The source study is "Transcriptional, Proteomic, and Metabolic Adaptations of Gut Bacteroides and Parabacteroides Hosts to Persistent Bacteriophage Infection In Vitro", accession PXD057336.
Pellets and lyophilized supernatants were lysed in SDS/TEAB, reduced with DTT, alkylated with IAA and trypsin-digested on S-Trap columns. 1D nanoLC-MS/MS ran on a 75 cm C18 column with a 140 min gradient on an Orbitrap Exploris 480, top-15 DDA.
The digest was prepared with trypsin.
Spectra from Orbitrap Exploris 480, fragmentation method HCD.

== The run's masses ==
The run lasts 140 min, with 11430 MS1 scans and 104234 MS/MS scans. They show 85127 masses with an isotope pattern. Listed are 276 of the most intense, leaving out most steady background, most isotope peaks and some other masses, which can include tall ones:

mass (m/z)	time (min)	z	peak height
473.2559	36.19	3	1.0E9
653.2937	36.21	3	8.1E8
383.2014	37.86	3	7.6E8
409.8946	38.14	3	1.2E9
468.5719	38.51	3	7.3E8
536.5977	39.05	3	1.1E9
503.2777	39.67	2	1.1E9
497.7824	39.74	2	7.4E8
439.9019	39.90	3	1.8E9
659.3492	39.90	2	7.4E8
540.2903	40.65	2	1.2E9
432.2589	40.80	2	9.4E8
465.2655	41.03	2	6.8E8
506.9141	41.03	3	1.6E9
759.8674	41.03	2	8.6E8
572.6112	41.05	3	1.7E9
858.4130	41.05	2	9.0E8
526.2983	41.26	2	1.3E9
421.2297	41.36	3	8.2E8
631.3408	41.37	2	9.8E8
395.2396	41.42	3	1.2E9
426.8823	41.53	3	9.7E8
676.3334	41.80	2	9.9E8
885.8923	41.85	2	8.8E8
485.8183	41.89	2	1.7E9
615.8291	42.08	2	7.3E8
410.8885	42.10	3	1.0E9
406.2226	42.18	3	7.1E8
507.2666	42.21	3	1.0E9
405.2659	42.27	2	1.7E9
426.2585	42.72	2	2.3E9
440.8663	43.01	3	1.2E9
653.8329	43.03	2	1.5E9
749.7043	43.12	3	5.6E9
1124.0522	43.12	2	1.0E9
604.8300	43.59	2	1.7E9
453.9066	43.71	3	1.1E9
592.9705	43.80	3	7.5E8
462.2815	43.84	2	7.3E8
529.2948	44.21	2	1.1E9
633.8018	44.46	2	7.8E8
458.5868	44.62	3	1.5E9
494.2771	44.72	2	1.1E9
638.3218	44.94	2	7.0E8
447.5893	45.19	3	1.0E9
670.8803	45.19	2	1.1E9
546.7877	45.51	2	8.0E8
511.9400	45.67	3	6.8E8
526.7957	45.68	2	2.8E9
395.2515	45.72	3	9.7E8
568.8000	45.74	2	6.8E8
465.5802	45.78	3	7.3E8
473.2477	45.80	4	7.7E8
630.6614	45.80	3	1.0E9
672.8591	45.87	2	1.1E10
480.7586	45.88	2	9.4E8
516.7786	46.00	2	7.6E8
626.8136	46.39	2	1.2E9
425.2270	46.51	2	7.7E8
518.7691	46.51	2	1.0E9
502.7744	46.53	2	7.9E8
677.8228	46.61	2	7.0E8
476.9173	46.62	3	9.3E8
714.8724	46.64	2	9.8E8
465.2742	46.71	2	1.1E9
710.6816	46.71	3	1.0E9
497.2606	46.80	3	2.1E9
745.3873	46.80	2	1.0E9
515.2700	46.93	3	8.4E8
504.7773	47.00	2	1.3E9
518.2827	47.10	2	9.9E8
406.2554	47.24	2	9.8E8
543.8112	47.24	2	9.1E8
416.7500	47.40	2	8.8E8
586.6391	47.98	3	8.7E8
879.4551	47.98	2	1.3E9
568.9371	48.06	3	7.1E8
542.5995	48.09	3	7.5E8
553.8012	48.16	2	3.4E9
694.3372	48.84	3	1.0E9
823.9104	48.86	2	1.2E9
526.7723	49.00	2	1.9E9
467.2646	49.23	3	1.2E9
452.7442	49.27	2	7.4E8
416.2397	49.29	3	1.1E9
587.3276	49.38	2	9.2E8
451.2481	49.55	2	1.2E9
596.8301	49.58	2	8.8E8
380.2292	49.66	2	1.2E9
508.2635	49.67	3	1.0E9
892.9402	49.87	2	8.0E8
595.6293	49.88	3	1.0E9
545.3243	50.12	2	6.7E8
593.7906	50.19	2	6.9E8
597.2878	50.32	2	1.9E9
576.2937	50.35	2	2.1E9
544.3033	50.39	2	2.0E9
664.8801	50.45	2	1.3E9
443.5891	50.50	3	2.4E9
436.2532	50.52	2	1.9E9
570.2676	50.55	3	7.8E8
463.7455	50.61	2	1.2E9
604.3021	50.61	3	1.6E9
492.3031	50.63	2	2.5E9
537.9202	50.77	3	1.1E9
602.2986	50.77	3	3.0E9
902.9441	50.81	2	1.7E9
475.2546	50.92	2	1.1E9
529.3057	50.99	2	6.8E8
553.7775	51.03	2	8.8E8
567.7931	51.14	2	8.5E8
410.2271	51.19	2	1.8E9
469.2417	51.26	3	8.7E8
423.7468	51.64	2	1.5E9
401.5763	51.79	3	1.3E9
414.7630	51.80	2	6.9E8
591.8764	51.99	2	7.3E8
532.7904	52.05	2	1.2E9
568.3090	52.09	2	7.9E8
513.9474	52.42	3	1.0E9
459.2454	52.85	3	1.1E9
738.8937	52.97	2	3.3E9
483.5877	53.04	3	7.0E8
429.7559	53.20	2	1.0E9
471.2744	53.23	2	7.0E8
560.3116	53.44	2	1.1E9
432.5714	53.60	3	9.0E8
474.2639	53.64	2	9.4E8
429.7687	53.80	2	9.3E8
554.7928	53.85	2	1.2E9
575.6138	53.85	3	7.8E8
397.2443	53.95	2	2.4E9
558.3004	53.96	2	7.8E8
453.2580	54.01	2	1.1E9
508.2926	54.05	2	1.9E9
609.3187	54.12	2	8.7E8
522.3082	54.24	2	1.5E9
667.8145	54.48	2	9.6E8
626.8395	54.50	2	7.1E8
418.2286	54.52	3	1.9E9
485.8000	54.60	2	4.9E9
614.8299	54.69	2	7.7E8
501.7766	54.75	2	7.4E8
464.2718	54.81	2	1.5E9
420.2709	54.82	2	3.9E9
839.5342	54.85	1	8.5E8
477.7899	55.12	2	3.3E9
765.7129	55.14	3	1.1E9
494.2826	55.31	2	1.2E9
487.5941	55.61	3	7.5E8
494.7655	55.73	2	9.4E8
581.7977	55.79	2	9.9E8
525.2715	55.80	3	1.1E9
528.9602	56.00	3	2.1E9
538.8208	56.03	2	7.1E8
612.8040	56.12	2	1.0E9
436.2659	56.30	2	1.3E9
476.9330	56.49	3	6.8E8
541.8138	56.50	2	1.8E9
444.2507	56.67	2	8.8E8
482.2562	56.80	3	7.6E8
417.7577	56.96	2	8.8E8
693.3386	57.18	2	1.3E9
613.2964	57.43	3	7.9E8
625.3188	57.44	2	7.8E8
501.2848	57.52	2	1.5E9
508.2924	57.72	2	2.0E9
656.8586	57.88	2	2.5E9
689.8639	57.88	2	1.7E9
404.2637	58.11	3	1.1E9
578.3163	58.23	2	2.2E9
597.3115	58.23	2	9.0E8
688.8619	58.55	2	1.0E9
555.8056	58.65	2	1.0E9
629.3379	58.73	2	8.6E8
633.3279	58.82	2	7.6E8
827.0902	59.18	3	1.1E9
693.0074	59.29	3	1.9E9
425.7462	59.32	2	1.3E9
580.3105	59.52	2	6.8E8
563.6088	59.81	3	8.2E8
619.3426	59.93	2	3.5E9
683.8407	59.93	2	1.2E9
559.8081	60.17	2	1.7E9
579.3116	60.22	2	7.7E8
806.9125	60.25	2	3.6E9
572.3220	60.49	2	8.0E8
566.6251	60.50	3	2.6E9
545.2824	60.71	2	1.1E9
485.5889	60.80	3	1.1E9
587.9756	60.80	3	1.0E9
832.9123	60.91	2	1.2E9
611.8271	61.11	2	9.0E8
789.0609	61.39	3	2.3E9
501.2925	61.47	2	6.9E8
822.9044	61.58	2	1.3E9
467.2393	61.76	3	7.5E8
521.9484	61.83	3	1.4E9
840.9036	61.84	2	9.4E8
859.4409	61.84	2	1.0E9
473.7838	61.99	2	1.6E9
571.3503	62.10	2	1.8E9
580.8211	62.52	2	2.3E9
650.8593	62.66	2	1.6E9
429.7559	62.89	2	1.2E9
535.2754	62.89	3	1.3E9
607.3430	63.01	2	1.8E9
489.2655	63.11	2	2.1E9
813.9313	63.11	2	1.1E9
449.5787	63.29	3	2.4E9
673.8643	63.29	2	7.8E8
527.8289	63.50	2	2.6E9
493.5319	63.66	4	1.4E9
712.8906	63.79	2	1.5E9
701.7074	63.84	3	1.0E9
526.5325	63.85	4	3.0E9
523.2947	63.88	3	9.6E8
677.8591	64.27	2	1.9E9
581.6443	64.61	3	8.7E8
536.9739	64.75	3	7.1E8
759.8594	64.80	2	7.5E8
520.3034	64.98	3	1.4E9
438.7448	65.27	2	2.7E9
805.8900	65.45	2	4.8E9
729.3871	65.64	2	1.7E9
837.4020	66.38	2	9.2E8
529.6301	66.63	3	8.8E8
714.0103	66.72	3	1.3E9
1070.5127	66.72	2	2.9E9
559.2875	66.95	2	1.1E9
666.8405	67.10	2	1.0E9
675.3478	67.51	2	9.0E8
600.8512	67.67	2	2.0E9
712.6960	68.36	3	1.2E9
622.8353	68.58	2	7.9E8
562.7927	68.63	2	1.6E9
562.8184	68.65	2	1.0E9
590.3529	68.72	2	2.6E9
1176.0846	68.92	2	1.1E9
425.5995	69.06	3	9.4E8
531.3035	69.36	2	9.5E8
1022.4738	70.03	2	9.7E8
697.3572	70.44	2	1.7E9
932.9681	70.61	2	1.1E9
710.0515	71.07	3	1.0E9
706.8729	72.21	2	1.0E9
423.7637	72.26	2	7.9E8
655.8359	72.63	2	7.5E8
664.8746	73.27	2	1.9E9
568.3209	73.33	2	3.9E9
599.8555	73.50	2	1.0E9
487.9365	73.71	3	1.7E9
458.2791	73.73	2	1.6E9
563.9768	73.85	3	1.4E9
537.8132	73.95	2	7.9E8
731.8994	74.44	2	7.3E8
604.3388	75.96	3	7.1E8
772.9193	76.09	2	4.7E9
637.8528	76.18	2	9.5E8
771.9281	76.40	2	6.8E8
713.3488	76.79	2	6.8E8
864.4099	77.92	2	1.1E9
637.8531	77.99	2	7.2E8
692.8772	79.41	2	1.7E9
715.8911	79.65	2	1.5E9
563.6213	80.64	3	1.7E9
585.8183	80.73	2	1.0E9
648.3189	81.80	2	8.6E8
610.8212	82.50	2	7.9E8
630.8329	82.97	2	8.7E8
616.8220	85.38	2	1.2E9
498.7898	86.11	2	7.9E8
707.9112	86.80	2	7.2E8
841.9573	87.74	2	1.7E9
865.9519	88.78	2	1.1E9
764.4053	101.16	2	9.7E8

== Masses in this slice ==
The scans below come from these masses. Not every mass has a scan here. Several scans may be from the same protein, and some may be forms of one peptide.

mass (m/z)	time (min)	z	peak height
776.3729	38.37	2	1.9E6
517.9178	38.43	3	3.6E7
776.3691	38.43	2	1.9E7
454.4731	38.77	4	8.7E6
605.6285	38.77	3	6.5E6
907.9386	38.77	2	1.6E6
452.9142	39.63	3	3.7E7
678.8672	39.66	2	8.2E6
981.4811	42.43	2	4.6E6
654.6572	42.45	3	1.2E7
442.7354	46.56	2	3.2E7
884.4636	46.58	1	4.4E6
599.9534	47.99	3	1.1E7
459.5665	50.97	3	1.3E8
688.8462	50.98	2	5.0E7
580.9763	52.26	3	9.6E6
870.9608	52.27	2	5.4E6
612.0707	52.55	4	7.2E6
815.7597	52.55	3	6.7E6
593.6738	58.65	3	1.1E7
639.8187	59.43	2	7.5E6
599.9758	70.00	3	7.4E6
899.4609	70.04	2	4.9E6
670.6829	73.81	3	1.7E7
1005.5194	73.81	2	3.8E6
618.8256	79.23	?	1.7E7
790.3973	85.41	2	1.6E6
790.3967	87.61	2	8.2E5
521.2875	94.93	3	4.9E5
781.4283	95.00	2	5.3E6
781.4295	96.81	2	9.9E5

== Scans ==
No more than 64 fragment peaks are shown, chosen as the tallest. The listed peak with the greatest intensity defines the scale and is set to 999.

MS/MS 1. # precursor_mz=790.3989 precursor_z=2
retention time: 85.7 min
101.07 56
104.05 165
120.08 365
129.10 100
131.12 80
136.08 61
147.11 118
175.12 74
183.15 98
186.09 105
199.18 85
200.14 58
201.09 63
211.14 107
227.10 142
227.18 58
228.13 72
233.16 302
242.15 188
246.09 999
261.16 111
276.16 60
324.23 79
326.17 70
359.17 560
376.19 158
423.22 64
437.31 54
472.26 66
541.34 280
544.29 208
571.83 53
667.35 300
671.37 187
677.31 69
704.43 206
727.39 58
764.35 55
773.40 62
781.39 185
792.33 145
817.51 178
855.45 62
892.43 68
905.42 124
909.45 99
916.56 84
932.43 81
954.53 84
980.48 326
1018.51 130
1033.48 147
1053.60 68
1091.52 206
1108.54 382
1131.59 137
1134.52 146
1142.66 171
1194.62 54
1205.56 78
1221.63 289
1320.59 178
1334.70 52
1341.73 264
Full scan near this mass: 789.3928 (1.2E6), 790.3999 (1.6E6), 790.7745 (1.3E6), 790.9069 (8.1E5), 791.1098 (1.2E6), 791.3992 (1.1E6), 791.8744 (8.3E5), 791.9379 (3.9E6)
Fragment annotation:
101.07 → imm Q
104.05 → imm M
120.08 → imm F
129.10 → y1-H2O
147.11 → y1
199.18 → internal II-CO
200.14 → internal NI-CO
227.18 → internal II
228.13 → internal NI
242.15 → internal IQ
246.09 → b2
276.16 → y2
359.17 → b3
423.22 → y3
472.26 → b4
667.35 → y5
781.39 → y6
892.43 → y7-NH3
909.45 → y7
980.48 → y8
1091.52 → y9-NH3
1108.54 → y9
1221.63 → y10
Match: MNIIQAQNPFFEK (99%)
Probably co-isolated: AEIQGDKIVVSSPEVLYPVAVR (3+, m/z 790.44): y1 175.12, b2 201.09, y5 541.34, b8 855.45, y8 916.56, b9 954.53, b10 1053.60, y10 1142.66

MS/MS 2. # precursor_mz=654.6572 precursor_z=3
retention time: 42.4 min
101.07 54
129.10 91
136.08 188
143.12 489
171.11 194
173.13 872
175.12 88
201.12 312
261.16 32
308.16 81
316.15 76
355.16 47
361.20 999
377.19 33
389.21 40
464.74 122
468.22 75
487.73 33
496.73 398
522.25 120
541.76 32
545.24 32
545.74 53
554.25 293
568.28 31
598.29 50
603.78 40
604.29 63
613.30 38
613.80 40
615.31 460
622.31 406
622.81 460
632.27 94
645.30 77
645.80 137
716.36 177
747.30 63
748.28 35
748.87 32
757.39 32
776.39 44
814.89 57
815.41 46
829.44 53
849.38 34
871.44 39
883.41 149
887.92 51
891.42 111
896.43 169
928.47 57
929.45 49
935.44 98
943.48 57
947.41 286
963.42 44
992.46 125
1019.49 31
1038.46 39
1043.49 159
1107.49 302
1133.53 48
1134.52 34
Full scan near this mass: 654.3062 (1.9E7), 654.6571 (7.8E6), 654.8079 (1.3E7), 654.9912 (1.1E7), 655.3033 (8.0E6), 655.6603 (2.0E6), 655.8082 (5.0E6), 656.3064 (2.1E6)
Fragment annotation:
101.07 → imm Q
129.10 → y1-H2O
136.08 → imm Y
143.12 → a2
171.11 → b2
261.16 → y2
308.16 → y5²⁺
355.16 → internal PEQ
389.21 → y3
598.29 → y5-NH3
615.31 → y5
716.36 → y6
748.87 → y13-NH3²⁺
757.39 → y13²⁺
814.89 → y14²⁺
829.44 → y7
887.92 → y15-NH3²⁺
896.43 → y15²⁺
943.48 → y8
1019.49 → b9
1133.53 → b10
Match: AVYDQKDQANLTPEQNK (99%)

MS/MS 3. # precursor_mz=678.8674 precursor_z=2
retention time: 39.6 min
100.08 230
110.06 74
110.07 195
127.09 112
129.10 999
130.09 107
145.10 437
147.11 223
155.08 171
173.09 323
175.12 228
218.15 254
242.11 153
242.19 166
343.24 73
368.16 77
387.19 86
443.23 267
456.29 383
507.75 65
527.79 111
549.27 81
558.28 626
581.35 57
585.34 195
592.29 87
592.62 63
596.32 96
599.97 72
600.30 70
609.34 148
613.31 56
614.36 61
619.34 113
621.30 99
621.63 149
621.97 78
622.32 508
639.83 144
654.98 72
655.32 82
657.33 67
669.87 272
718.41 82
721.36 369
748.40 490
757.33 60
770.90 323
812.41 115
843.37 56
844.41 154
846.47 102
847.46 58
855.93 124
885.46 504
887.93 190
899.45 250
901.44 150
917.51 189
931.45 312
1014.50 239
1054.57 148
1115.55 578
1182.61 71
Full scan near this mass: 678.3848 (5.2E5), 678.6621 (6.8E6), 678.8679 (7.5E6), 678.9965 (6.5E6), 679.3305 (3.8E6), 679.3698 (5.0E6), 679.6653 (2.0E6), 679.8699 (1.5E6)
Fragment annotation:
110.07 → imm H
175.12 → y1
242.19 → b2
343.24 → b3
368.16 → internal TEH
443.23 → y7²⁺
456.29 → y4
507.75 → y8²⁺
549.27 → y9-H2O²⁺
558.28 → y9²⁺
585.34 → y5
609.34 → b5
622.32 → y10²⁺
669.87 → precursor-H2O²⁺
748.40 → y6
885.46 → y7
901.44 → b7
1014.50 → y8
1115.55 → y9
1182.61 → b10
Match: IKTEHYEPAIR (99%)
Probably co-isolated: ATSSM(+15.99)VYSHHAQVSNSIAK (3+, m/z 678.66): y1 147.11, b2 173.09, y2 218.15, y6 619.34, y7 718.41, y8 846.47, y9 917.51, y10 1054.57

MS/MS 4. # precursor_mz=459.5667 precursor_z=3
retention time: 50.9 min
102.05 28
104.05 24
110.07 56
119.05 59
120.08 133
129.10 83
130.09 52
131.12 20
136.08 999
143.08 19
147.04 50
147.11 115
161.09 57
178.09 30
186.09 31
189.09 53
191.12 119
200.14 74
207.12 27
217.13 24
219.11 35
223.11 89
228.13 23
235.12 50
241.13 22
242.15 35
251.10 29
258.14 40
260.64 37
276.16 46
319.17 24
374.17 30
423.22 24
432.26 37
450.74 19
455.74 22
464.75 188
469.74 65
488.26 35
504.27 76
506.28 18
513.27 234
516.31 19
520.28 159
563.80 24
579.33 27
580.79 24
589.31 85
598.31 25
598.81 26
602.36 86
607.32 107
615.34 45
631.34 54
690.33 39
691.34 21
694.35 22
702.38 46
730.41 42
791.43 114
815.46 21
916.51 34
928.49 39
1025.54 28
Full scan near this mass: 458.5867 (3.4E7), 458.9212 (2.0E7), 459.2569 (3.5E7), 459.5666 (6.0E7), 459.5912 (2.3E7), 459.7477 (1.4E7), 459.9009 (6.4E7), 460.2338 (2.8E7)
Fragment annotation:
102.05 → imm E
110.07 → imm H
120.08 → imm F
129.10 → y1-H2O
130.09 → y1-NH3
136.08 → imm Y
147.11 → y1
161.09 → internal ST-CO
189.09 → internal ST
207.12 → internal PH-CO
223.11 → a2
235.12 → internal PH
251.10 → b2
258.14 → y2-H2O
260.64 → y4²⁺
276.16 → y2
374.17 → internal PFE
455.74 → y8-H2O²⁺
464.75 → y8²⁺
504.27 → y9-H2O²⁺
506.28 → internal PHGTI
513.27 → y9²⁺
520.28 → y4
563.80 → y10²⁺
598.31 → y11-H2O²⁺
598.81 → y11-H2O²⁺ iso1
607.32 → y11²⁺
615.34 → y5-H2O
791.43 → y7
928.49 → y8
1025.54 → y9
Match: YSTPHGTIPFEK (99%)
Probably co-isolated: AGGMGLISGR (2+, m/z 459.74): b3 186.09, y3 319.17, y4 432.26, y6 602.36

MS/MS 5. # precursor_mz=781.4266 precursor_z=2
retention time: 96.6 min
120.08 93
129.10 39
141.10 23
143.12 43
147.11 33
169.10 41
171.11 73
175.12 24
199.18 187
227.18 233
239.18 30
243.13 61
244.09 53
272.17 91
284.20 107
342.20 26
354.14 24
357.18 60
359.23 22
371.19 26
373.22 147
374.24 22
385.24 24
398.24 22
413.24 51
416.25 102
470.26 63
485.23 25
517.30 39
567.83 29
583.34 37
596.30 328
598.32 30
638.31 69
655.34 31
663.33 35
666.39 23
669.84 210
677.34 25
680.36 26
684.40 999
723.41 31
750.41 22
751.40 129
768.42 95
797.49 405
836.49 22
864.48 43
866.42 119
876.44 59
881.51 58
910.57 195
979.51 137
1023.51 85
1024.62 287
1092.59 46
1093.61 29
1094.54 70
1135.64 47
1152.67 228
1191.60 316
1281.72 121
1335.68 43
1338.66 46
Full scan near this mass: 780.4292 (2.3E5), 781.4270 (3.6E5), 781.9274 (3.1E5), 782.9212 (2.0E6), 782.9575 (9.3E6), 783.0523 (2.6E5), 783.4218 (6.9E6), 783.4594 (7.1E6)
Fragment annotation:
129.10 → y1-H2O
147.11 → y1
199.18 → a2
227.18 → b2
342.20 → b3
357.18 → internal LDQ
371.19 → internal TPTA
398.24 → y4-H2O
413.24 → internal LLDA
416.25 → y4
470.26 → b4
517.30 → y5
583.34 → b5
663.33 → y6-NH3
680.36 → y6
751.40 → y7
864.48 → b8-H2O
866.42 → y8
979.51 → y9
1092.59 → y10
1335.68 → y12
Match: LLDQLLDAYTPTAK (99%)

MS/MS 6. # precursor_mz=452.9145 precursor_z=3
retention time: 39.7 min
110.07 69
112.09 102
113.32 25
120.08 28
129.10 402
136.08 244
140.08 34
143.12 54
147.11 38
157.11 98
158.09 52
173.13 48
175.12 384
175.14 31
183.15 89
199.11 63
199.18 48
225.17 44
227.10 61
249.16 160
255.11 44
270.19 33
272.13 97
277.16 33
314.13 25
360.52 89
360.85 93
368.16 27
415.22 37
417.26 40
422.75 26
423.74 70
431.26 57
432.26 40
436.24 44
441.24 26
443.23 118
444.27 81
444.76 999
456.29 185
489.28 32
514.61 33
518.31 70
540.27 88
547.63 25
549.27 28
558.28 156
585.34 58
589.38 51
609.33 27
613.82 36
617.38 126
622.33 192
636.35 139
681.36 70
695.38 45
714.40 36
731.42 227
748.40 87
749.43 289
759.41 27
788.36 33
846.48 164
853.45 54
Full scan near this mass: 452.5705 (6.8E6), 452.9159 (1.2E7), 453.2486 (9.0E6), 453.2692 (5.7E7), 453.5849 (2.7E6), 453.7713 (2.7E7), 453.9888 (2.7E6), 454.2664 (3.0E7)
Same neutral mass as scan 3, in a different charge state and at about the same time. Recurring here: scan 3's b5, y1, y4, y5, y6, y7²⁺, y9²⁺ and y10²⁺.
Fragment annotation:
110.07 → imm H
112.09 → imm R-NH3
136.08 → imm Y
157.11 → y1-H2O
158.09 → y1-NH3
175.12 → y1
368.16 → internal TEH
415.22 → y10³⁺
443.23 → y7²⁺
456.29 → y4
549.27 → y9-H2O²⁺
558.28 → y9²⁺
585.34 → y5
609.33 → b5
613.82 → y10-NH3²⁺
622.33 → y10²⁺
748.40 → y6
Match: IKTEHYEPAIR (99%)
Probably co-isolated: RIFTVNR (2+, m/z 453.27): b2 270.19, b3 417.26, y4 489.28, b4 518.31, b5 617.38, y5 636.35, b6 731.42, y6 749.43

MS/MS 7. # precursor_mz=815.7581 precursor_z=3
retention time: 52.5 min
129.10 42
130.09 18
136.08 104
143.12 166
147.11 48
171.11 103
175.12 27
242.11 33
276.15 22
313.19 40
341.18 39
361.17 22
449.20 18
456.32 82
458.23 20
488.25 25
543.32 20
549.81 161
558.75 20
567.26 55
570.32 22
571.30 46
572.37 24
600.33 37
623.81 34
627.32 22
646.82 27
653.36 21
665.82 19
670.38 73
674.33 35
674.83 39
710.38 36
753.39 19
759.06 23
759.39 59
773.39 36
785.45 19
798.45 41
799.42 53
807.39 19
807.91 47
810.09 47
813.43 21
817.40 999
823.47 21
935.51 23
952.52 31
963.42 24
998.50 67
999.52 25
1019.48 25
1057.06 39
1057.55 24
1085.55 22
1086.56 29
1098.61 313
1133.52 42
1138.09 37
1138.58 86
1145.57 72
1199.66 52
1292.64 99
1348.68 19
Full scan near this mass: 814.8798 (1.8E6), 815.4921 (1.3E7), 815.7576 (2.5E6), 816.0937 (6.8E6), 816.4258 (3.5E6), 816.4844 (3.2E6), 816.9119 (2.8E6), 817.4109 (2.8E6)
Compared with scan 2, the neutral mass is about 483.30 Da heavier. Shared peaks include scan 2's b2, b9 and b10. Shifted by that mass, divided by the ion's charge: that scan's y5 to 1098.61 (y9 here), y5²⁺ to 549.81 (y9²⁺ here), y6 to 1199.66 (y10 here).
Fragment annotation:
129.10 → y1-H2O
130.09 → y1-NH3
136.08 → imm Y
143.12 → a2
147.11 → y1
171.11 → b2
276.15 → y2
449.20 → b4
549.81 → y9²⁺
558.75 → b10-NH3²⁺
567.26 → b10²⁺
600.33 → y10²⁺
623.81 → b11²⁺
665.82 → b12-NH3²⁺
674.33 → b12²⁺
674.83 → b12²⁺ iso1
710.38 → internal PEQNKL
759.06 → y19³⁺
759.39 → y19³⁺ iso1
810.09 → precursor-NH3³⁺
1019.48 → b9
1098.61 → y9
1133.52 → b10
1199.66 → y10
Match: AVYDQKDQANLTPEQNKLLEK (90%)

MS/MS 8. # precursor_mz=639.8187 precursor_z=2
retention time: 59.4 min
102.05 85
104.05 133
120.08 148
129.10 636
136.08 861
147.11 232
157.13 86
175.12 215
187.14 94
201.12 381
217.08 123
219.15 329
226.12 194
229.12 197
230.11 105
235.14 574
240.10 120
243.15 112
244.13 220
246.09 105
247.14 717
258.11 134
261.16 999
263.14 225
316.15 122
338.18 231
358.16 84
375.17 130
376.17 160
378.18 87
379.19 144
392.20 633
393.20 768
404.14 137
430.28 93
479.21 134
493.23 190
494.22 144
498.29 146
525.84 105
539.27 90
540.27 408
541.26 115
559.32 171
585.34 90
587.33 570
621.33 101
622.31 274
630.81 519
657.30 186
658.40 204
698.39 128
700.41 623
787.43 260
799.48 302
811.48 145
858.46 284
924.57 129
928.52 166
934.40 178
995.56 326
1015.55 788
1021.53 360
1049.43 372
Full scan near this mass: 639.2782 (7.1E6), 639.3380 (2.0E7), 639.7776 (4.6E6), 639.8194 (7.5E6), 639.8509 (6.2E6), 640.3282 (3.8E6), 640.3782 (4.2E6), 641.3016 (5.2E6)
Fragment annotation:
102.05 → imm E
136.08 → imm Y
175.12 → y1
230.11 → a2
240.10 → b2-H2O
258.11 → b2
404.14 → b3-NH3
430.28 → y4
559.32 → y5
630.81 → precursor-H2O²⁺
787.43 → y7
858.46 → y8
1021.53 → y9
Match: QEYAEVEALAR (99%)
Probably co-isolated: VYSEVIGNIQR (2+, m/z 639.35): b2 263.14, b4 479.21, y5 587.33, y6 700.41, y7 799.48, y8 928.52, y9 1015.55

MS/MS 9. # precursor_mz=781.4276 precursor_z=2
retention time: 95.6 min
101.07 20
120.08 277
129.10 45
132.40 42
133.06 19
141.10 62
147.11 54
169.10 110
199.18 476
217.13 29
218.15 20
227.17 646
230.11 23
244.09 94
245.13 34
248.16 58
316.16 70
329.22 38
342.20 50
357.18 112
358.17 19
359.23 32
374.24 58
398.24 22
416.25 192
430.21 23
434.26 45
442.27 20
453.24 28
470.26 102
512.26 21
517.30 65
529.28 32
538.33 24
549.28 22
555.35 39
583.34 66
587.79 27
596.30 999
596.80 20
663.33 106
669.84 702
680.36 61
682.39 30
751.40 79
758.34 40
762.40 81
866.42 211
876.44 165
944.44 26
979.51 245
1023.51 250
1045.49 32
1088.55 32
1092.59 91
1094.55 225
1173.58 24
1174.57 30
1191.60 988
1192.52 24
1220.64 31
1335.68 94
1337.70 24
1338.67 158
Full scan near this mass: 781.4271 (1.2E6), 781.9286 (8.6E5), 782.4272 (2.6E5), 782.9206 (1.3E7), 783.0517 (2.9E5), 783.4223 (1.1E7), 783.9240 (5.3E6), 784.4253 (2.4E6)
The same precursor as scan 5. Recurring here: that scan's y4, y5, y6, y7, y8, y9, y10 and y12.
Fragment annotation:
101.07 → imm Q
129.10 → y1-H2O
147.11 → y1
199.18 → a2
218.15 → y2
227.17 → b2
342.20 → b3
357.18 → internal LDQ
398.24 → y4-H2O
416.25 → y4
442.27 → a4
453.24 → b4-NH3
470.26 → b4
517.30 → y5
555.35 → a5
583.34 → b5
663.33 → y6-NH3
680.36 → y6
751.40 → y7
866.42 → y8
979.51 → y9
1092.59 → y10
1220.64 → y11
1335.68 → y12
Match: LLDQLLDAYTPTAK (99%)

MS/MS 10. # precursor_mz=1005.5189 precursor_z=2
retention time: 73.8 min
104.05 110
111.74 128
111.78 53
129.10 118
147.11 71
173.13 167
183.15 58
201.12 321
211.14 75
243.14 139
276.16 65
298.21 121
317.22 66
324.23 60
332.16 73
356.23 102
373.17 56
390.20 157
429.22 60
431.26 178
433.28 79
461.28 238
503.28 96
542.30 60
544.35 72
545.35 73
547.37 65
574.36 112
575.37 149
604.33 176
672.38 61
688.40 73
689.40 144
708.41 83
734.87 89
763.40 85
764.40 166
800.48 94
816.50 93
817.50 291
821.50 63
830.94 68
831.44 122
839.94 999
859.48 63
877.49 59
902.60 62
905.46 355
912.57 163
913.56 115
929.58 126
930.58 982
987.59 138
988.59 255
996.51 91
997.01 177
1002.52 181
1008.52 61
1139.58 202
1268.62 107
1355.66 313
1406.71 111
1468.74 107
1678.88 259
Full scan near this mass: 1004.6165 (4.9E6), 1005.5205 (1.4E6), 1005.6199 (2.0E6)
Fragment annotation:
104.05 → imm M
129.10 → y1-H2O
147.11 → y1
173.13 → a2
183.15 → internal PL-CO
201.12 → b2
211.14 → internal PL
276.16 → y2
324.23 → internal PLL
332.16 → b3
373.17 → y3-NH3
390.20 → y3
429.22 → b4
503.28 → y4
542.30 → b5
604.33 → y5
734.87 → y13²⁺
830.94 → y15-H2O²⁺
831.44 → y15-H2O²⁺ iso1
839.94 → y15²⁺
905.46 → y16²⁺
996.51 → precursor-H2O²⁺
997.01 → precursor-NH3²⁺
1002.52 → y9
1008.52 → b9
1139.58 → y10
1268.62 → y11
1355.66 → y12
1406.71 → b13
1468.74 → y13
1678.88 → y15
Match: SIMPLLSEHGNNITLNEK (99%)

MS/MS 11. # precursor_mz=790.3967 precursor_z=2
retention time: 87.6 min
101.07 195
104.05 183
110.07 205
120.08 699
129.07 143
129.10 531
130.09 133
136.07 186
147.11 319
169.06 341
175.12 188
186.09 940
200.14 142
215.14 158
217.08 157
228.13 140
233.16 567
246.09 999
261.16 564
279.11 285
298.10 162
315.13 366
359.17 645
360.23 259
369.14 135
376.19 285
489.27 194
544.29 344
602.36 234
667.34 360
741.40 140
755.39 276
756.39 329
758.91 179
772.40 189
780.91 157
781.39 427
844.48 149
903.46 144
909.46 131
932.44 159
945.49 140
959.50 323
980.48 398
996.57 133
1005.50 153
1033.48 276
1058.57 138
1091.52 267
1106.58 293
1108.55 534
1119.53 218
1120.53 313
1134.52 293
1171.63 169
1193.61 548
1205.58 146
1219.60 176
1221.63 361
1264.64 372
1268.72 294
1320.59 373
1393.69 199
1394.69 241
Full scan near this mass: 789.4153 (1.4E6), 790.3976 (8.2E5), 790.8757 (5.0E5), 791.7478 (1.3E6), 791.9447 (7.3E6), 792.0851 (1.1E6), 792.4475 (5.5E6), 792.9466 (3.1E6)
Same precursor as scan 1, but 2 min later. The peaks in common include scan 1's b2, b3, y1, y5, y6, y8, y9 and y10.
Fragment annotation:
101.07 → imm Q
104.05 → imm M
120.08 → imm F
129.10 → y1-H2O
130.09 → y1-NH3
147.11 → y1
246.09 → b2
359.17 → b3
667.34 → y5
781.39 → y6
980.48 → y8
1091.52 → y9-NH3
1108.55 → y9
1221.63 → y10
Match: MNIIQAQNPFFEK (90%)

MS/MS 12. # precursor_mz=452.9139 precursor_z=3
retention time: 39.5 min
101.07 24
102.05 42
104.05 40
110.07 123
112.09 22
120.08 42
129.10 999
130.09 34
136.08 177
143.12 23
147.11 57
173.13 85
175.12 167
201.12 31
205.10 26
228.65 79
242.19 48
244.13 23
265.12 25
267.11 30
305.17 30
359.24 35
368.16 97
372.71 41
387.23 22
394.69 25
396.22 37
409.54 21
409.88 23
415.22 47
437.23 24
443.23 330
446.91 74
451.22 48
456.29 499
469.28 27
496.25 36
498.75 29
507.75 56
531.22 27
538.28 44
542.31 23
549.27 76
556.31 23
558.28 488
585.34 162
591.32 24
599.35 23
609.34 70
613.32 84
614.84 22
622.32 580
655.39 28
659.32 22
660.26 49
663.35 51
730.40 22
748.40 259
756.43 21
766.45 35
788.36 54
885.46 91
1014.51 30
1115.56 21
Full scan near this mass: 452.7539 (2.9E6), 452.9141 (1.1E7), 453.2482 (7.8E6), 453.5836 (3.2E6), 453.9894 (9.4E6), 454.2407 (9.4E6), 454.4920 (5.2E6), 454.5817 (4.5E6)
Same neutral mass as scan 3, in a different charge state and at about the same time. The peaks in common include that scan's y6, y7, y7²⁺, y8, y8²⁺, y9, y9²⁺ and y10²⁺.
Fragment annotation:
102.05 → imm E
110.07 → imm H
112.09 → imm R-NH3
136.08 → imm Y
175.12 → y1
228.65 → y4²⁺
242.19 → b2
267.11 → internal EH
305.17 → b5²⁺
359.24 → y3
368.16 → internal TEH
415.22 → y10³⁺
443.23 → y7²⁺
446.91 → precursor-H2O³⁺
451.22 → b7²⁺
456.29 → y4
496.25 → internal KTEH
498.75 → y8-H2O²⁺
507.75 → y8²⁺
531.22 → internal TEHY
549.27 → y9-H2O²⁺
558.28 → y9²⁺
585.34 → y5
591.32 → b5-H2O
609.34 → b5
613.32 → y10-H2O²⁺
622.32 → y10²⁺
748.40 → y6
885.46 → y7
1014.51 → y8
1115.56 → y9
Match: IKTEHYEPAIR (99%)

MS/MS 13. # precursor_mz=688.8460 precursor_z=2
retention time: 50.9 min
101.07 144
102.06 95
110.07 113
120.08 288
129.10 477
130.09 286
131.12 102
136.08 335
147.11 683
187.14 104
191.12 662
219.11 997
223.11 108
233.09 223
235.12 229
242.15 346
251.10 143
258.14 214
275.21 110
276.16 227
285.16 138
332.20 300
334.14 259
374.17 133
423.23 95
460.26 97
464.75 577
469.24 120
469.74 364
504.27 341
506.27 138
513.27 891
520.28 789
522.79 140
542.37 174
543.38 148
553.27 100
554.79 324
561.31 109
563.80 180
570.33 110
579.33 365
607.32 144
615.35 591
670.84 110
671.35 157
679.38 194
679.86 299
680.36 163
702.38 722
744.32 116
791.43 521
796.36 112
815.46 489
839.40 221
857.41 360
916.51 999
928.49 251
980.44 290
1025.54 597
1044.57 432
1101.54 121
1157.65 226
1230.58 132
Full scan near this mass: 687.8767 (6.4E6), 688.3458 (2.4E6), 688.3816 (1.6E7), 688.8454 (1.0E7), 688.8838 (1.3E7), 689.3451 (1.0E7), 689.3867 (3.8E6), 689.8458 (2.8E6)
The same neutral mass as scan 4, in a different charge state and at about the same time. The peaks in common include that scan's y4, y7, y8, y8²⁺, y9, y9²⁺, y10²⁺ and y11²⁺.
Fragment annotation:
102.06 → imm E
110.07 → imm H
120.08 → imm F
129.10 → y1-H2O
130.09 → y1-NH3
136.08 → imm Y
147.11 → y1
223.11 → a2
233.09 → b2-H2O
235.12 → internal PH
251.10 → b2
258.14 → y2-H2O
276.16 → y2
334.14 → b3-H2O
374.17 → internal PFE
423.23 → y3
464.75 → y8²⁺
504.27 → y9-H2O²⁺
506.27 → internal PHGTI
513.27 → y9²⁺
520.28 → y4
554.79 → y10-H2O²⁺
563.80 → y10²⁺
607.32 → y11²⁺
615.35 → y5-H2O
791.43 → y7
839.40 → b8-H2O
857.41 → b8
928.49 → y8
1025.54 → y9
1101.54 → b10
1230.58 → b11
Match: YSTPHGTIPFEK (99%)
Probably co-isolated: AFLQTLSPENKK (2+, m/z 688.38): b2 219.11, y2 275.21, b3 332.20, b4 460.26, b5 561.31, y6 702.38, y7 815.46, y8 916.51, y9 1044.57, y10 1157.65

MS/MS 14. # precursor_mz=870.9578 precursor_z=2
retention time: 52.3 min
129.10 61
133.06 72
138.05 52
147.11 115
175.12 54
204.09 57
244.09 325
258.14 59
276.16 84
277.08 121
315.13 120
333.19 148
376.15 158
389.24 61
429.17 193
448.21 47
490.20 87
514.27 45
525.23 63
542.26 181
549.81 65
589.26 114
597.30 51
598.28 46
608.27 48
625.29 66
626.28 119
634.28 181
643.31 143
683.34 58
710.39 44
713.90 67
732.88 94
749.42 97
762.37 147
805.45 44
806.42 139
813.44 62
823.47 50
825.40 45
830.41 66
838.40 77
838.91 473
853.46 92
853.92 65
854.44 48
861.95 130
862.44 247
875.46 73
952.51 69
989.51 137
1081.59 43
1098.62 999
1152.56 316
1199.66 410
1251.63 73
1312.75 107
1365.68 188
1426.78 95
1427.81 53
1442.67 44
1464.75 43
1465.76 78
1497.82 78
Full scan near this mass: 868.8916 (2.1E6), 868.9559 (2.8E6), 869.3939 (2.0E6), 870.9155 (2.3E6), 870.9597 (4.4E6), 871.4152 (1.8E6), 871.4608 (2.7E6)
Compared with scan 7, the neutral mass is about 704.35 Da lighter. The peaks in common include scan 7's y1, y2, y9, y9²⁺ and y10. Moved by the same mass: that scan's b9 to 315.13 (b3 here), b10 to 429.17 (b4 here).
Fragment annotation:
129.10 → y1-H2O
147.11 → y1
244.09 → b2
258.14 → y2-H2O
276.16 → y2
315.13 → b3
389.24 → y3
429.17 → b4
514.27 → a5
525.23 → b5-NH3
542.26 → b5
549.81 → y9²⁺
597.30 → internal PEQNK
625.29 → b6-H2O
626.28 → b6-NH3
643.31 → b6
710.39 → internal PEQNKL
713.90 → y12²⁺
749.42 → y13²⁺
813.44 → y14²⁺
861.95 → precursor-H2O²⁺
862.44 → precursor-NH3²⁺
1081.59 → y9-NH3
1098.62 → y9
1199.66 → y10
1312.75 → y11
1426.78 → y12
1465.76 → b13
1497.82 → y13
Match: DQANLTPEQNKLLEK (99%)
Probably co-isolated: M(+15.99)EVNVYNIKGEDTGR (2+, m/z 870.91): y1 175.12, b2 277.08, y3 333.19, b3 376.15, y4 448.21, b4 490.20, b5 589.26, y6 634.28, y7 762.37, y8 875.46, y9 989.51, y10 1152.56, y11 1251.63, y12 1365.68, y13 1464.75

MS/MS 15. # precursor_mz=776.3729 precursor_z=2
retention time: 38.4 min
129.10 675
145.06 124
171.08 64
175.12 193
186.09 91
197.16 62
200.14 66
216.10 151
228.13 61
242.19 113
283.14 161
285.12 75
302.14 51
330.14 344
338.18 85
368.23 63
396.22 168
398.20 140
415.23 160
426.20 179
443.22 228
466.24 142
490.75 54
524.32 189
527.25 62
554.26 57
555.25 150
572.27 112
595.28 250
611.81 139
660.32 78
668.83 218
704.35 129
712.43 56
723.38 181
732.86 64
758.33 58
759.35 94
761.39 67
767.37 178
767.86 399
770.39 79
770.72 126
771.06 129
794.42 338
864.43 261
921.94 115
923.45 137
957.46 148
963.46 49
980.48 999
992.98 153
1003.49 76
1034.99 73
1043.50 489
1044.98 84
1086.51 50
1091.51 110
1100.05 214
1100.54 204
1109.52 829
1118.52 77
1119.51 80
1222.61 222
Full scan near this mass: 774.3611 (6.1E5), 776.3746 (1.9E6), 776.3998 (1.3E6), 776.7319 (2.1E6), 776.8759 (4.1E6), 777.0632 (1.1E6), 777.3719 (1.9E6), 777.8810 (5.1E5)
Fragment annotation:
145.06 → b2
175.12 → y1
186.09 → internal AN
200.14 → internal AK
216.10 → b3
228.13 → internal NL
302.14 → a4
330.14 → b4
338.18 → y2
415.23 → a5
426.20 → b5-NH3
443.22 → b5
466.24 → y3
490.75 → y8²⁺
554.26 → b6-H2O
572.27 → b6
595.28 → y4
611.81 → y10²⁺
668.83 → y11²⁺
704.35 → y12²⁺
723.38 → y5
732.86 → y13²⁺
758.33 → b8
767.37 → precursor-H2O²⁺
767.86 → precursor-NH3²⁺
794.42 → y6
923.45 → y7
957.46 → b10
963.46 → y8-NH3
980.48 → y8
1086.51 → b11
1091.51 → y9-H2O
1109.52 → y9
1222.61 → y10
Match: SGANLEGEAKEQYR (99%)

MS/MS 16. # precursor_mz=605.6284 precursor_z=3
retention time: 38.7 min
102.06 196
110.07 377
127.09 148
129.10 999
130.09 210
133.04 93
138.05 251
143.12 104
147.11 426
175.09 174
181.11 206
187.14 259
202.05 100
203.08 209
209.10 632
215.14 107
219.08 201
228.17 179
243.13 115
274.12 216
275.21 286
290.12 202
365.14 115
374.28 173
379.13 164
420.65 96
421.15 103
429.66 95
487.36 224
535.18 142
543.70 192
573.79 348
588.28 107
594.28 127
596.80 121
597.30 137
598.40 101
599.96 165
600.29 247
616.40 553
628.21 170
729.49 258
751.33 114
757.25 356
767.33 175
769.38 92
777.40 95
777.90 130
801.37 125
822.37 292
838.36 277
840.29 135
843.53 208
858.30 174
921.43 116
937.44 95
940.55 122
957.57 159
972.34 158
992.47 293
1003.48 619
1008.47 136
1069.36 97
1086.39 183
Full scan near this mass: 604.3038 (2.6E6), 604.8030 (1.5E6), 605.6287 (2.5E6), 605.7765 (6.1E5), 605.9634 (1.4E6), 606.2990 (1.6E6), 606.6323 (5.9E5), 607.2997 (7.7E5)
Fragment annotation:
102.06 → imm E
110.07 → imm H
129.10 → y1-H2O
130.09 → y1-NH3
133.04 → a1
147.11 → y1
215.14 → internal LE-CO
228.17 → internal VK
243.13 → internal LE
275.21 → y2
374.28 → y3
379.13 → b6²⁺
420.65 → b7-H2O²⁺
421.15 → b7-NH3²⁺
429.66 → b7²⁺
487.36 → y4
535.18 → b9-NH3²⁺
543.70 → b9²⁺
598.40 → y5-H2O
599.96 → precursor-NH3³⁺
600.29 → precursor-NH3³⁺ iso1
616.40 → y5
628.21 → b5
729.49 → y6
757.25 → b6
777.40 → y13²⁺
777.90 → y13²⁺ iso1
840.29 → b7-H2O
843.53 → y7
858.30 → b7
940.55 → y8-NH3
957.57 → y8
972.34 → b8
1069.36 → b9-NH3
1086.39 → b9
Match: C(+57.02)THDNETNNLEIVKK (99%)
Probably co-isolated: AMAVASEQEM(+15.99)K (2+, m/z 605.77): b2 203.08, b3 274.12, y6 767.33, y7 838.36, y9 1008.47

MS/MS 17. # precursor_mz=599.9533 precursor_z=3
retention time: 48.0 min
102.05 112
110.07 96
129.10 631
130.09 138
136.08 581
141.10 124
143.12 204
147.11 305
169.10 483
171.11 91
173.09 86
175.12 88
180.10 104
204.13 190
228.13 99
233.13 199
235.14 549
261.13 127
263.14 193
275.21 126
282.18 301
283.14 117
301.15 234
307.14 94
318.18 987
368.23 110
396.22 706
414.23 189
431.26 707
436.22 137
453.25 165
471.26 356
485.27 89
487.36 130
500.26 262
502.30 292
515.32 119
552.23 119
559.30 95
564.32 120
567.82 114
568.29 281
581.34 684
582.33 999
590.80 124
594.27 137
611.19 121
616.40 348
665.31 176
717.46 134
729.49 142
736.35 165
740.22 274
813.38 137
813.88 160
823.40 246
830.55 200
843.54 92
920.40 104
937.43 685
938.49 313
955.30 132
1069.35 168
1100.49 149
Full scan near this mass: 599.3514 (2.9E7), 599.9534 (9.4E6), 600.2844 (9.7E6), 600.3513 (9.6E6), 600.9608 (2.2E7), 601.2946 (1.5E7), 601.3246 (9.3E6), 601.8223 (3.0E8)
Fragment annotation:
102.05 → imm E
110.07 → imm H
129.10 → y1-H2O
130.09 → y1-NH3
147.11 → y1
275.21 → y2
487.36 → y4
594.27 → precursor-NH3³⁺
611.19 → b5
616.40 → y5
729.49 → y6
740.22 → b6
Match: C(+39.99)THDNETNNLEIVKK (35%)

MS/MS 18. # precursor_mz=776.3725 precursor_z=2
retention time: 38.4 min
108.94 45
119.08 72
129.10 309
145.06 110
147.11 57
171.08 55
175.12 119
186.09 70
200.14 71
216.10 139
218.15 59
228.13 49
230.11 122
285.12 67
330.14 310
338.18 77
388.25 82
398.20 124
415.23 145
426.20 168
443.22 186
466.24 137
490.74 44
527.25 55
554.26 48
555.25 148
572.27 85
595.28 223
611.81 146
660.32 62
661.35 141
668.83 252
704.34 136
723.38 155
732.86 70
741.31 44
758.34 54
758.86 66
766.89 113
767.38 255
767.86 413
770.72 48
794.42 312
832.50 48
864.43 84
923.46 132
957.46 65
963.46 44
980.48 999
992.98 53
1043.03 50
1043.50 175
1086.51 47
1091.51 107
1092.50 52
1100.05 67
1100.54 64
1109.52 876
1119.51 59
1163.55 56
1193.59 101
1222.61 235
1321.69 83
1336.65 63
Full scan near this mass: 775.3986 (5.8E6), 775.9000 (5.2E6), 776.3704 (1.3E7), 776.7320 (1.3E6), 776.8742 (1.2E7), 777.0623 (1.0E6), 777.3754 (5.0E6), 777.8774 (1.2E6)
Same precursor as scan 15 and at about the same time. Recurring here: that scan's y8, y8²⁺, y9, y10, y10²⁺, y11²⁺, y12²⁺ and y13²⁺.
Fragment annotation:
145.06 → b2
175.12 → y1
186.09 → internal AN
200.14 → internal AK
216.10 → b3
228.13 → internal NL
330.14 → b4
338.18 → y2
415.23 → a5
426.20 → b5-NH3
443.22 → b5
466.24 → y3
490.74 → y8²⁺
554.26 → b6-H2O
572.27 → b6
595.28 → y4
611.81 → y10²⁺
660.32 → y11-NH3²⁺
668.83 → y11²⁺
704.34 → y12²⁺
723.38 → y5
732.86 → y13²⁺
741.31 → b8-NH3
767.86 → precursor-NH3²⁺
794.42 → y6
923.46 → y7
957.46 → b10
963.46 → y8-NH3
980.48 → y8
1086.51 → b11
1091.51 → y9-H2O
1092.50 → y9-NH3
1109.52 → y9
1222.61 → y10
1336.65 → y11
Match: SGANLEGEAKEQYR (99%)

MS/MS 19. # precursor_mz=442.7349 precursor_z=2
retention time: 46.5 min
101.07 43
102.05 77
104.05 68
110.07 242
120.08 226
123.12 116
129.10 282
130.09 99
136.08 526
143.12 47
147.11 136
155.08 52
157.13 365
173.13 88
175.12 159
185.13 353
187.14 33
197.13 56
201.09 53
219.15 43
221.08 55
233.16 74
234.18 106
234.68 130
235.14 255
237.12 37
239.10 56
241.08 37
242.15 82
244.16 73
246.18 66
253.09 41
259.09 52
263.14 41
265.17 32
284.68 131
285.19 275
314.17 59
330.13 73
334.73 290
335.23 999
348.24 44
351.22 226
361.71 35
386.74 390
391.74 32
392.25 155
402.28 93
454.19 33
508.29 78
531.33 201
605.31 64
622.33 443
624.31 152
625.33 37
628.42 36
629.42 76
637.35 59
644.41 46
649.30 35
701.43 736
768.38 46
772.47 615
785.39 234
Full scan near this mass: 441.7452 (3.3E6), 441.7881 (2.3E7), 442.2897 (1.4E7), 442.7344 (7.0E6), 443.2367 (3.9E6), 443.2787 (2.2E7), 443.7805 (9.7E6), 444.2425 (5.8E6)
Fragment annotation:
120.08 → imm F
136.08 → imm Y
175.12 → y1
235.14 → a2
263.14 → b2
508.29 → y4
605.31 → y5-NH3
622.33 → y5
768.38 → y6-NH3
785.39 → y6
Match: VYNSFVR (95%)

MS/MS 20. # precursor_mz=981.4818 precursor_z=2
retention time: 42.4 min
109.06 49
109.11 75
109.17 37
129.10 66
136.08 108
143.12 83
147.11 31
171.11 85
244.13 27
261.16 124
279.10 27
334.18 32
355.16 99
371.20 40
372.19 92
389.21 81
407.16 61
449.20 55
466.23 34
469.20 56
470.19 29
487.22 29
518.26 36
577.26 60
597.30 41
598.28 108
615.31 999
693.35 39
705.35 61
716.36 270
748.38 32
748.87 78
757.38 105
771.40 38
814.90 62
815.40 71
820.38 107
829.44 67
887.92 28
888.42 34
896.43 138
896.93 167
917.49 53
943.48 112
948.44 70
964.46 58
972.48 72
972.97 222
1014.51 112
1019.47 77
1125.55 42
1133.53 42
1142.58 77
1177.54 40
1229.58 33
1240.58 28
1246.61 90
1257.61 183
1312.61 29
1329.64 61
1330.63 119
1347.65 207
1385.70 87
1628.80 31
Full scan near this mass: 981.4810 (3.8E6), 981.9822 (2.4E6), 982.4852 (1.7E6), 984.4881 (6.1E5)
The same neutral mass as scan 2, at another charge and at about the same time. Shared peaks include scan 2's y3, y5, y6, y7, y8, y13²⁺, y14²⁺ and y15²⁺.
Fragment annotation:
129.10 → y1-H2O
136.08 → imm Y
143.12 → a2
147.11 → y1
171.11 → b2
244.13 → y2-NH3
261.16 → y2
279.10 → internal YD
334.18 → b3
355.16 → internal PEQ
371.20 → y3-H2O
372.19 → y3-NH3
389.21 → y3
407.16 → internal YDQ
449.20 → b4
469.20 → internal PEQN
487.22 → internal DQKD
518.26 → y4
577.26 → b5
597.30 → y5-H2O
598.28 → y5-NH3
615.31 → y5
693.35 → y12²⁺
705.35 → b6
716.36 → y6
748.38 → y13-H2O²⁺
748.87 → y13-NH3²⁺
757.38 → y13²⁺
814.90 → y14²⁺
815.40 → y14²⁺ iso1
820.38 → b7
829.44 → y7
887.92 → y15-NH3²⁺
888.42 → y15-NH3²⁺ iso1
896.43 → y15²⁺
896.93 → y15²⁺ iso1
943.48 → y8
948.44 → b8
972.48 → precursor-H2O²⁺
972.97 → precursor-NH3²⁺
1014.51 → y9
1019.47 → b9
1125.55 → y10-NH3
1133.53 → b10
1142.58 → y10
1229.58 → b11-NH3
1240.58 → y11-NH3
1246.61 → b11
1257.61 → y11
1329.64 → b12-H2O
1330.63 → b12-NH3
1347.65 → b12
1385.70 → y12
1628.80 → y14
Match: AVYDQKDQANLTPEQNK (99%)

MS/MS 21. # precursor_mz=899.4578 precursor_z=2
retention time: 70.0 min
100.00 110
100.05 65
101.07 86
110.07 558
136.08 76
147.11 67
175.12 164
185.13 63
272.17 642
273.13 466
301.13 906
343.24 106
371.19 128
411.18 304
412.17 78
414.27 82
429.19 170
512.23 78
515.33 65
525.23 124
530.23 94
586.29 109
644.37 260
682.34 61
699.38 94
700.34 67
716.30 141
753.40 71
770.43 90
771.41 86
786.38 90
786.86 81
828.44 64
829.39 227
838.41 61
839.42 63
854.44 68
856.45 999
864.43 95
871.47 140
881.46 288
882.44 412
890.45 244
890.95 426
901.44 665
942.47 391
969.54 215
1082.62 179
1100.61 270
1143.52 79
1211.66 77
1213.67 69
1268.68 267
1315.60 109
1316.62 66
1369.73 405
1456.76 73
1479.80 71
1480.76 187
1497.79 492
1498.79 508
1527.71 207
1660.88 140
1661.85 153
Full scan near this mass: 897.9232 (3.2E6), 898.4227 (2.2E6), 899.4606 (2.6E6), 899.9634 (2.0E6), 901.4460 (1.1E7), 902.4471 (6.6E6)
Fragment annotation:
101.07 → imm Q
110.07 → imm H
136.08 → imm Y
175.12 → y1
273.13 → a2
301.13 → b2
411.18 → b3-H2O
429.19 → b3
512.23 → b4-H2O
515.33 → y4
530.23 → b4
644.37 → y5
682.34 → internal PDELVQ
716.30 → b6
829.39 → b7
839.42 → y7-NH3
856.45 → y7
890.45 → precursor-H2O²⁺
890.95 → precursor-NH3²⁺
942.47 → b8
969.54 → y8
1082.62 → y9
1211.66 → y10
1268.68 → y11
1369.73 → y12
1480.76 → y13-NH3
1497.79 → y13
1498.79 → y13 iso1
Match: HYQTGELIPDELVQR (99%)

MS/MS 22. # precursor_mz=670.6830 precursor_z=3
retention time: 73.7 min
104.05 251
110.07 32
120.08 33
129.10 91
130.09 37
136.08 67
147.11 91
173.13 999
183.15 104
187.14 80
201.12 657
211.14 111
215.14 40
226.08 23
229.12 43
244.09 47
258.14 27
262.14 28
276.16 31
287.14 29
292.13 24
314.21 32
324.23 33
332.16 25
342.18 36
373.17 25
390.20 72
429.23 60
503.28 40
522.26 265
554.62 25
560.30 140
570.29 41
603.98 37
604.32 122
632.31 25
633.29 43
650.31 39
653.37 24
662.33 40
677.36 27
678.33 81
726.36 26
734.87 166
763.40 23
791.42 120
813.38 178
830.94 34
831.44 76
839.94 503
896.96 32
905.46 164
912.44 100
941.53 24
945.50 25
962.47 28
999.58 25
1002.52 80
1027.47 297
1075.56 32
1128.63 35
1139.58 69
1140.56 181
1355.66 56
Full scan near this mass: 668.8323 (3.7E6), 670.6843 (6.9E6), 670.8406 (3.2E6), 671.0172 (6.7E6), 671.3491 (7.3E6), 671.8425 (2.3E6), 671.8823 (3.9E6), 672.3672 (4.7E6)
Same neutral mass as scan 10, in a different charge state and at about the same time. Shared peaks include scan 10's y4, y5, y9, y10, y12, y13²⁺, y15²⁺ and y16²⁺.
Fragment annotation:
104.05 → imm M
110.07 → imm H
129.10 → y1-H2O
130.09 → y1-NH3
147.11 → y1
173.13 → a2
183.15 → internal PL-CO
187.14 → internal IT-CO
201.12 → b2
211.14 → internal PL
215.14 → internal IT
226.08 → internal NE-H2O
244.09 → internal NE
258.14 → y2-H2O
276.16 → y2
314.21 → internal LLS
324.23 → internal PLL
332.16 → b3
342.18 → internal IMP
373.17 → y3-NH3
390.20 → y3
503.28 → y4
560.30 → y15³⁺
570.29 → y10²⁺
603.98 → y16³⁺
604.32 → y5
677.36 → internal PLLSEH
678.33 → y12²⁺
726.36 → y13-NH3²⁺
734.87 → y13²⁺
791.42 → y14²⁺
830.94 → y15-H2O²⁺
839.94 → y15²⁺
896.96 → y16-NH3²⁺
905.46 → y16²⁺
945.50 → y8
1002.52 → y9
1139.58 → y10
1355.66 → y12
Match: SIMPLLSEHGNNITLNEK (99%)

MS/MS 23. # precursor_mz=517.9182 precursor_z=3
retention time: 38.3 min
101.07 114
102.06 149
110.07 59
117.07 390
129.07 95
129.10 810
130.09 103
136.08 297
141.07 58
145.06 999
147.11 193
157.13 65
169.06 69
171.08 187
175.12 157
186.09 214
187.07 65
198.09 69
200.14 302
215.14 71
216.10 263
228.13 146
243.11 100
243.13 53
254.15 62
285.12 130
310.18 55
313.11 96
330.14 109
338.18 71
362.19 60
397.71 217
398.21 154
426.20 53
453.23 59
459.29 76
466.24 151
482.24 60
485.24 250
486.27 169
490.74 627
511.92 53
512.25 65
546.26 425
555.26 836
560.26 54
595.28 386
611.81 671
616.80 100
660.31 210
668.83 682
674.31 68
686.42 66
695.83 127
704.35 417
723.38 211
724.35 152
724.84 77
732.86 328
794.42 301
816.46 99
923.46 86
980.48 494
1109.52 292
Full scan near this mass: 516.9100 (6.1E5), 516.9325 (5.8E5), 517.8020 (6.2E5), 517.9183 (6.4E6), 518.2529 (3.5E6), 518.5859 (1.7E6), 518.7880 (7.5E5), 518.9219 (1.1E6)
Same neutral mass as scan 15, in a different charge state and at about the same time. Recurring here: scan 15's y7, y8, y8²⁺, y9, y10²⁺, y11²⁺, y12²⁺ and y13²⁺.
Fragment annotation:
101.07 → imm Q
102.06 → imm E
117.07 → a2
129.07 → internal GA
136.08 → imm Y
145.06 → b2
169.06 → internal EG-H2O
175.12 → y1
186.09 → internal AN
187.07 → internal EG
198.09 → b3-H2O
200.14 → internal AK
215.14 → internal LE-CO
216.10 → b3
228.13 → internal NL
243.11 → internal GAN
243.13 → internal LE
313.11 → b4-NH3
330.14 → b4
338.18 → y2
362.19 → y5²⁺
397.71 → y6²⁺
426.20 → b5-NH3
453.23 → y7-H2O²⁺
466.24 → y3
490.74 → y8²⁺
511.92 → precursor-H2O³⁺
512.25 → precursor-NH3³⁺
546.26 → y9-H2O²⁺
555.26 → y9²⁺
595.28 → y4
611.81 → y10²⁺
660.31 → y11-NH3²⁺
668.83 → y11²⁺
695.83 → y12-NH3²⁺
704.35 → y12²⁺
723.38 → y5
732.86 → y13²⁺
794.42 → y6
923.46 → y7
980.48 → y8
1109.52 → y9
Match: SGANLEGEAKEQYR (99%)

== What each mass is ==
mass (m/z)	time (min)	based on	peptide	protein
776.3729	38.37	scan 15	SGANLEGEAKEQYR	M3 family peptidase (A0AB37M7W0)
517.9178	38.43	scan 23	SGANLEGEAKEQYR	M3 family peptidase (A0AB37M7W0)
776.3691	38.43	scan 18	SGANLEGEAKEQYR	M3 family peptidase (A0AB37M7W0)
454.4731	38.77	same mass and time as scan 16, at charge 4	C(+57.02)THDNETNNLEIVKK	M3 family peptidase (A0AB37M7W0)
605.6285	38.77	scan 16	C(+57.02)THDNETNNLEIVKK	M3 family peptidase (A0AB37M7W0)
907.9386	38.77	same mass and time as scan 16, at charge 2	C(+57.02)THDNETNNLEIVKK	M3 family peptidase (A0AB37M7W0)
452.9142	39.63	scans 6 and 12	IKTEHYEPAIR	M3 family peptidase (A0AB37M7W0)
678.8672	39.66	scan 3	IKTEHYEPAIR	M3 family peptidase (A0AB37M7W0)
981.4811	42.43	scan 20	AVYDQKDQANLTPEQNK	M3 family peptidase (A0AB37M7W0)
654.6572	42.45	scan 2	AVYDQKDQANLTPEQNK	M3 family peptidase (A0AB37M7W0)
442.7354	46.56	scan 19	VYNSFVR	M3 family peptidase (A0AB37M7W0)
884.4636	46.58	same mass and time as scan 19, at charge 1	VYNSFVR	M3 family peptidase (A0AB37M7W0)
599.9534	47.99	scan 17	C(+39.99)THDNETNNLEIVKK (only a guess)	M3 family peptidase (A0AB37M7W0), if the peptide is right
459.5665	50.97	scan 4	YSTPHGTIPFEK	M3 family peptidase (A0AB37M7W0)
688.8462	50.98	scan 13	YSTPHGTIPFEK	M3 family peptidase (A0AB37M7W0)
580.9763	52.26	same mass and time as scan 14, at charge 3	DQANLTPEQNKLLEK	M3 family peptidase (A0AB37M7W0)
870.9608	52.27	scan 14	DQANLTPEQNKLLEK	M3 family peptidase (A0AB37M7W0)
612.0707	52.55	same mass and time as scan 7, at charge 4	AVYDQKDQANLTPEQNKLLEK	M3 family peptidase (A0AB37M7W0)
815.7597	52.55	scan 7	AVYDQKDQANLTPEQNKLLEK	M3 family peptidase (A0AB37M7W0)
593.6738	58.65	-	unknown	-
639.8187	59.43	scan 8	QEYAEVEALAR	M3 family peptidase (A0AB37M7W0)
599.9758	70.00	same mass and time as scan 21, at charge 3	HYQTGELIPDELVQR	M3 family peptidase (A0AB37M7W0)
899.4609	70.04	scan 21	HYQTGELIPDELVQR	M3 family peptidase (A0AB37M7W0)
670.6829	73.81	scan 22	SIMPLLSEHGNNITLNEK	M3 family peptidase (A0AB37M7W0)
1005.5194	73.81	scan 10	SIMPLLSEHGNNITLNEK	M3 family peptidase (A0AB37M7W0)
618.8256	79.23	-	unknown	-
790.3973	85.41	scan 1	MNIIQAQNPFFEK	M3 family peptidase (A0AB37M7W0)
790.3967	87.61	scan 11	MNIIQAQNPFFEK	M3 family peptidase (A0AB37M7W0)
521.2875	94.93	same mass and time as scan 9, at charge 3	LLDQLLDAYTPTAK	M3 family peptidase (A0AB37M7W0)
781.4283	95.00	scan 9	LLDQLLDAYTPTAK	M3 family peptidase (A0AB37M7W0)
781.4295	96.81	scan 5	LLDQLLDAYTPTAK	M3 family peptidase (A0AB37M7W0)

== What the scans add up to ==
- Scans 1, 2, 3, 4, 5, 6, 7, 8, 9, 10, 11, 12, 13, 14, 15, 16, 18, 19, 20, 21, 22 and 23: 13 peptides of M3 family peptidase (DWZ32_20415, A0AB37M7W0, Bacteroides intestinalis). These scans cover residues 1-36, 97-114, 121-162, 252-266, 302-326 and 527-541 of its 685 residues. Scan 17 may belong here too.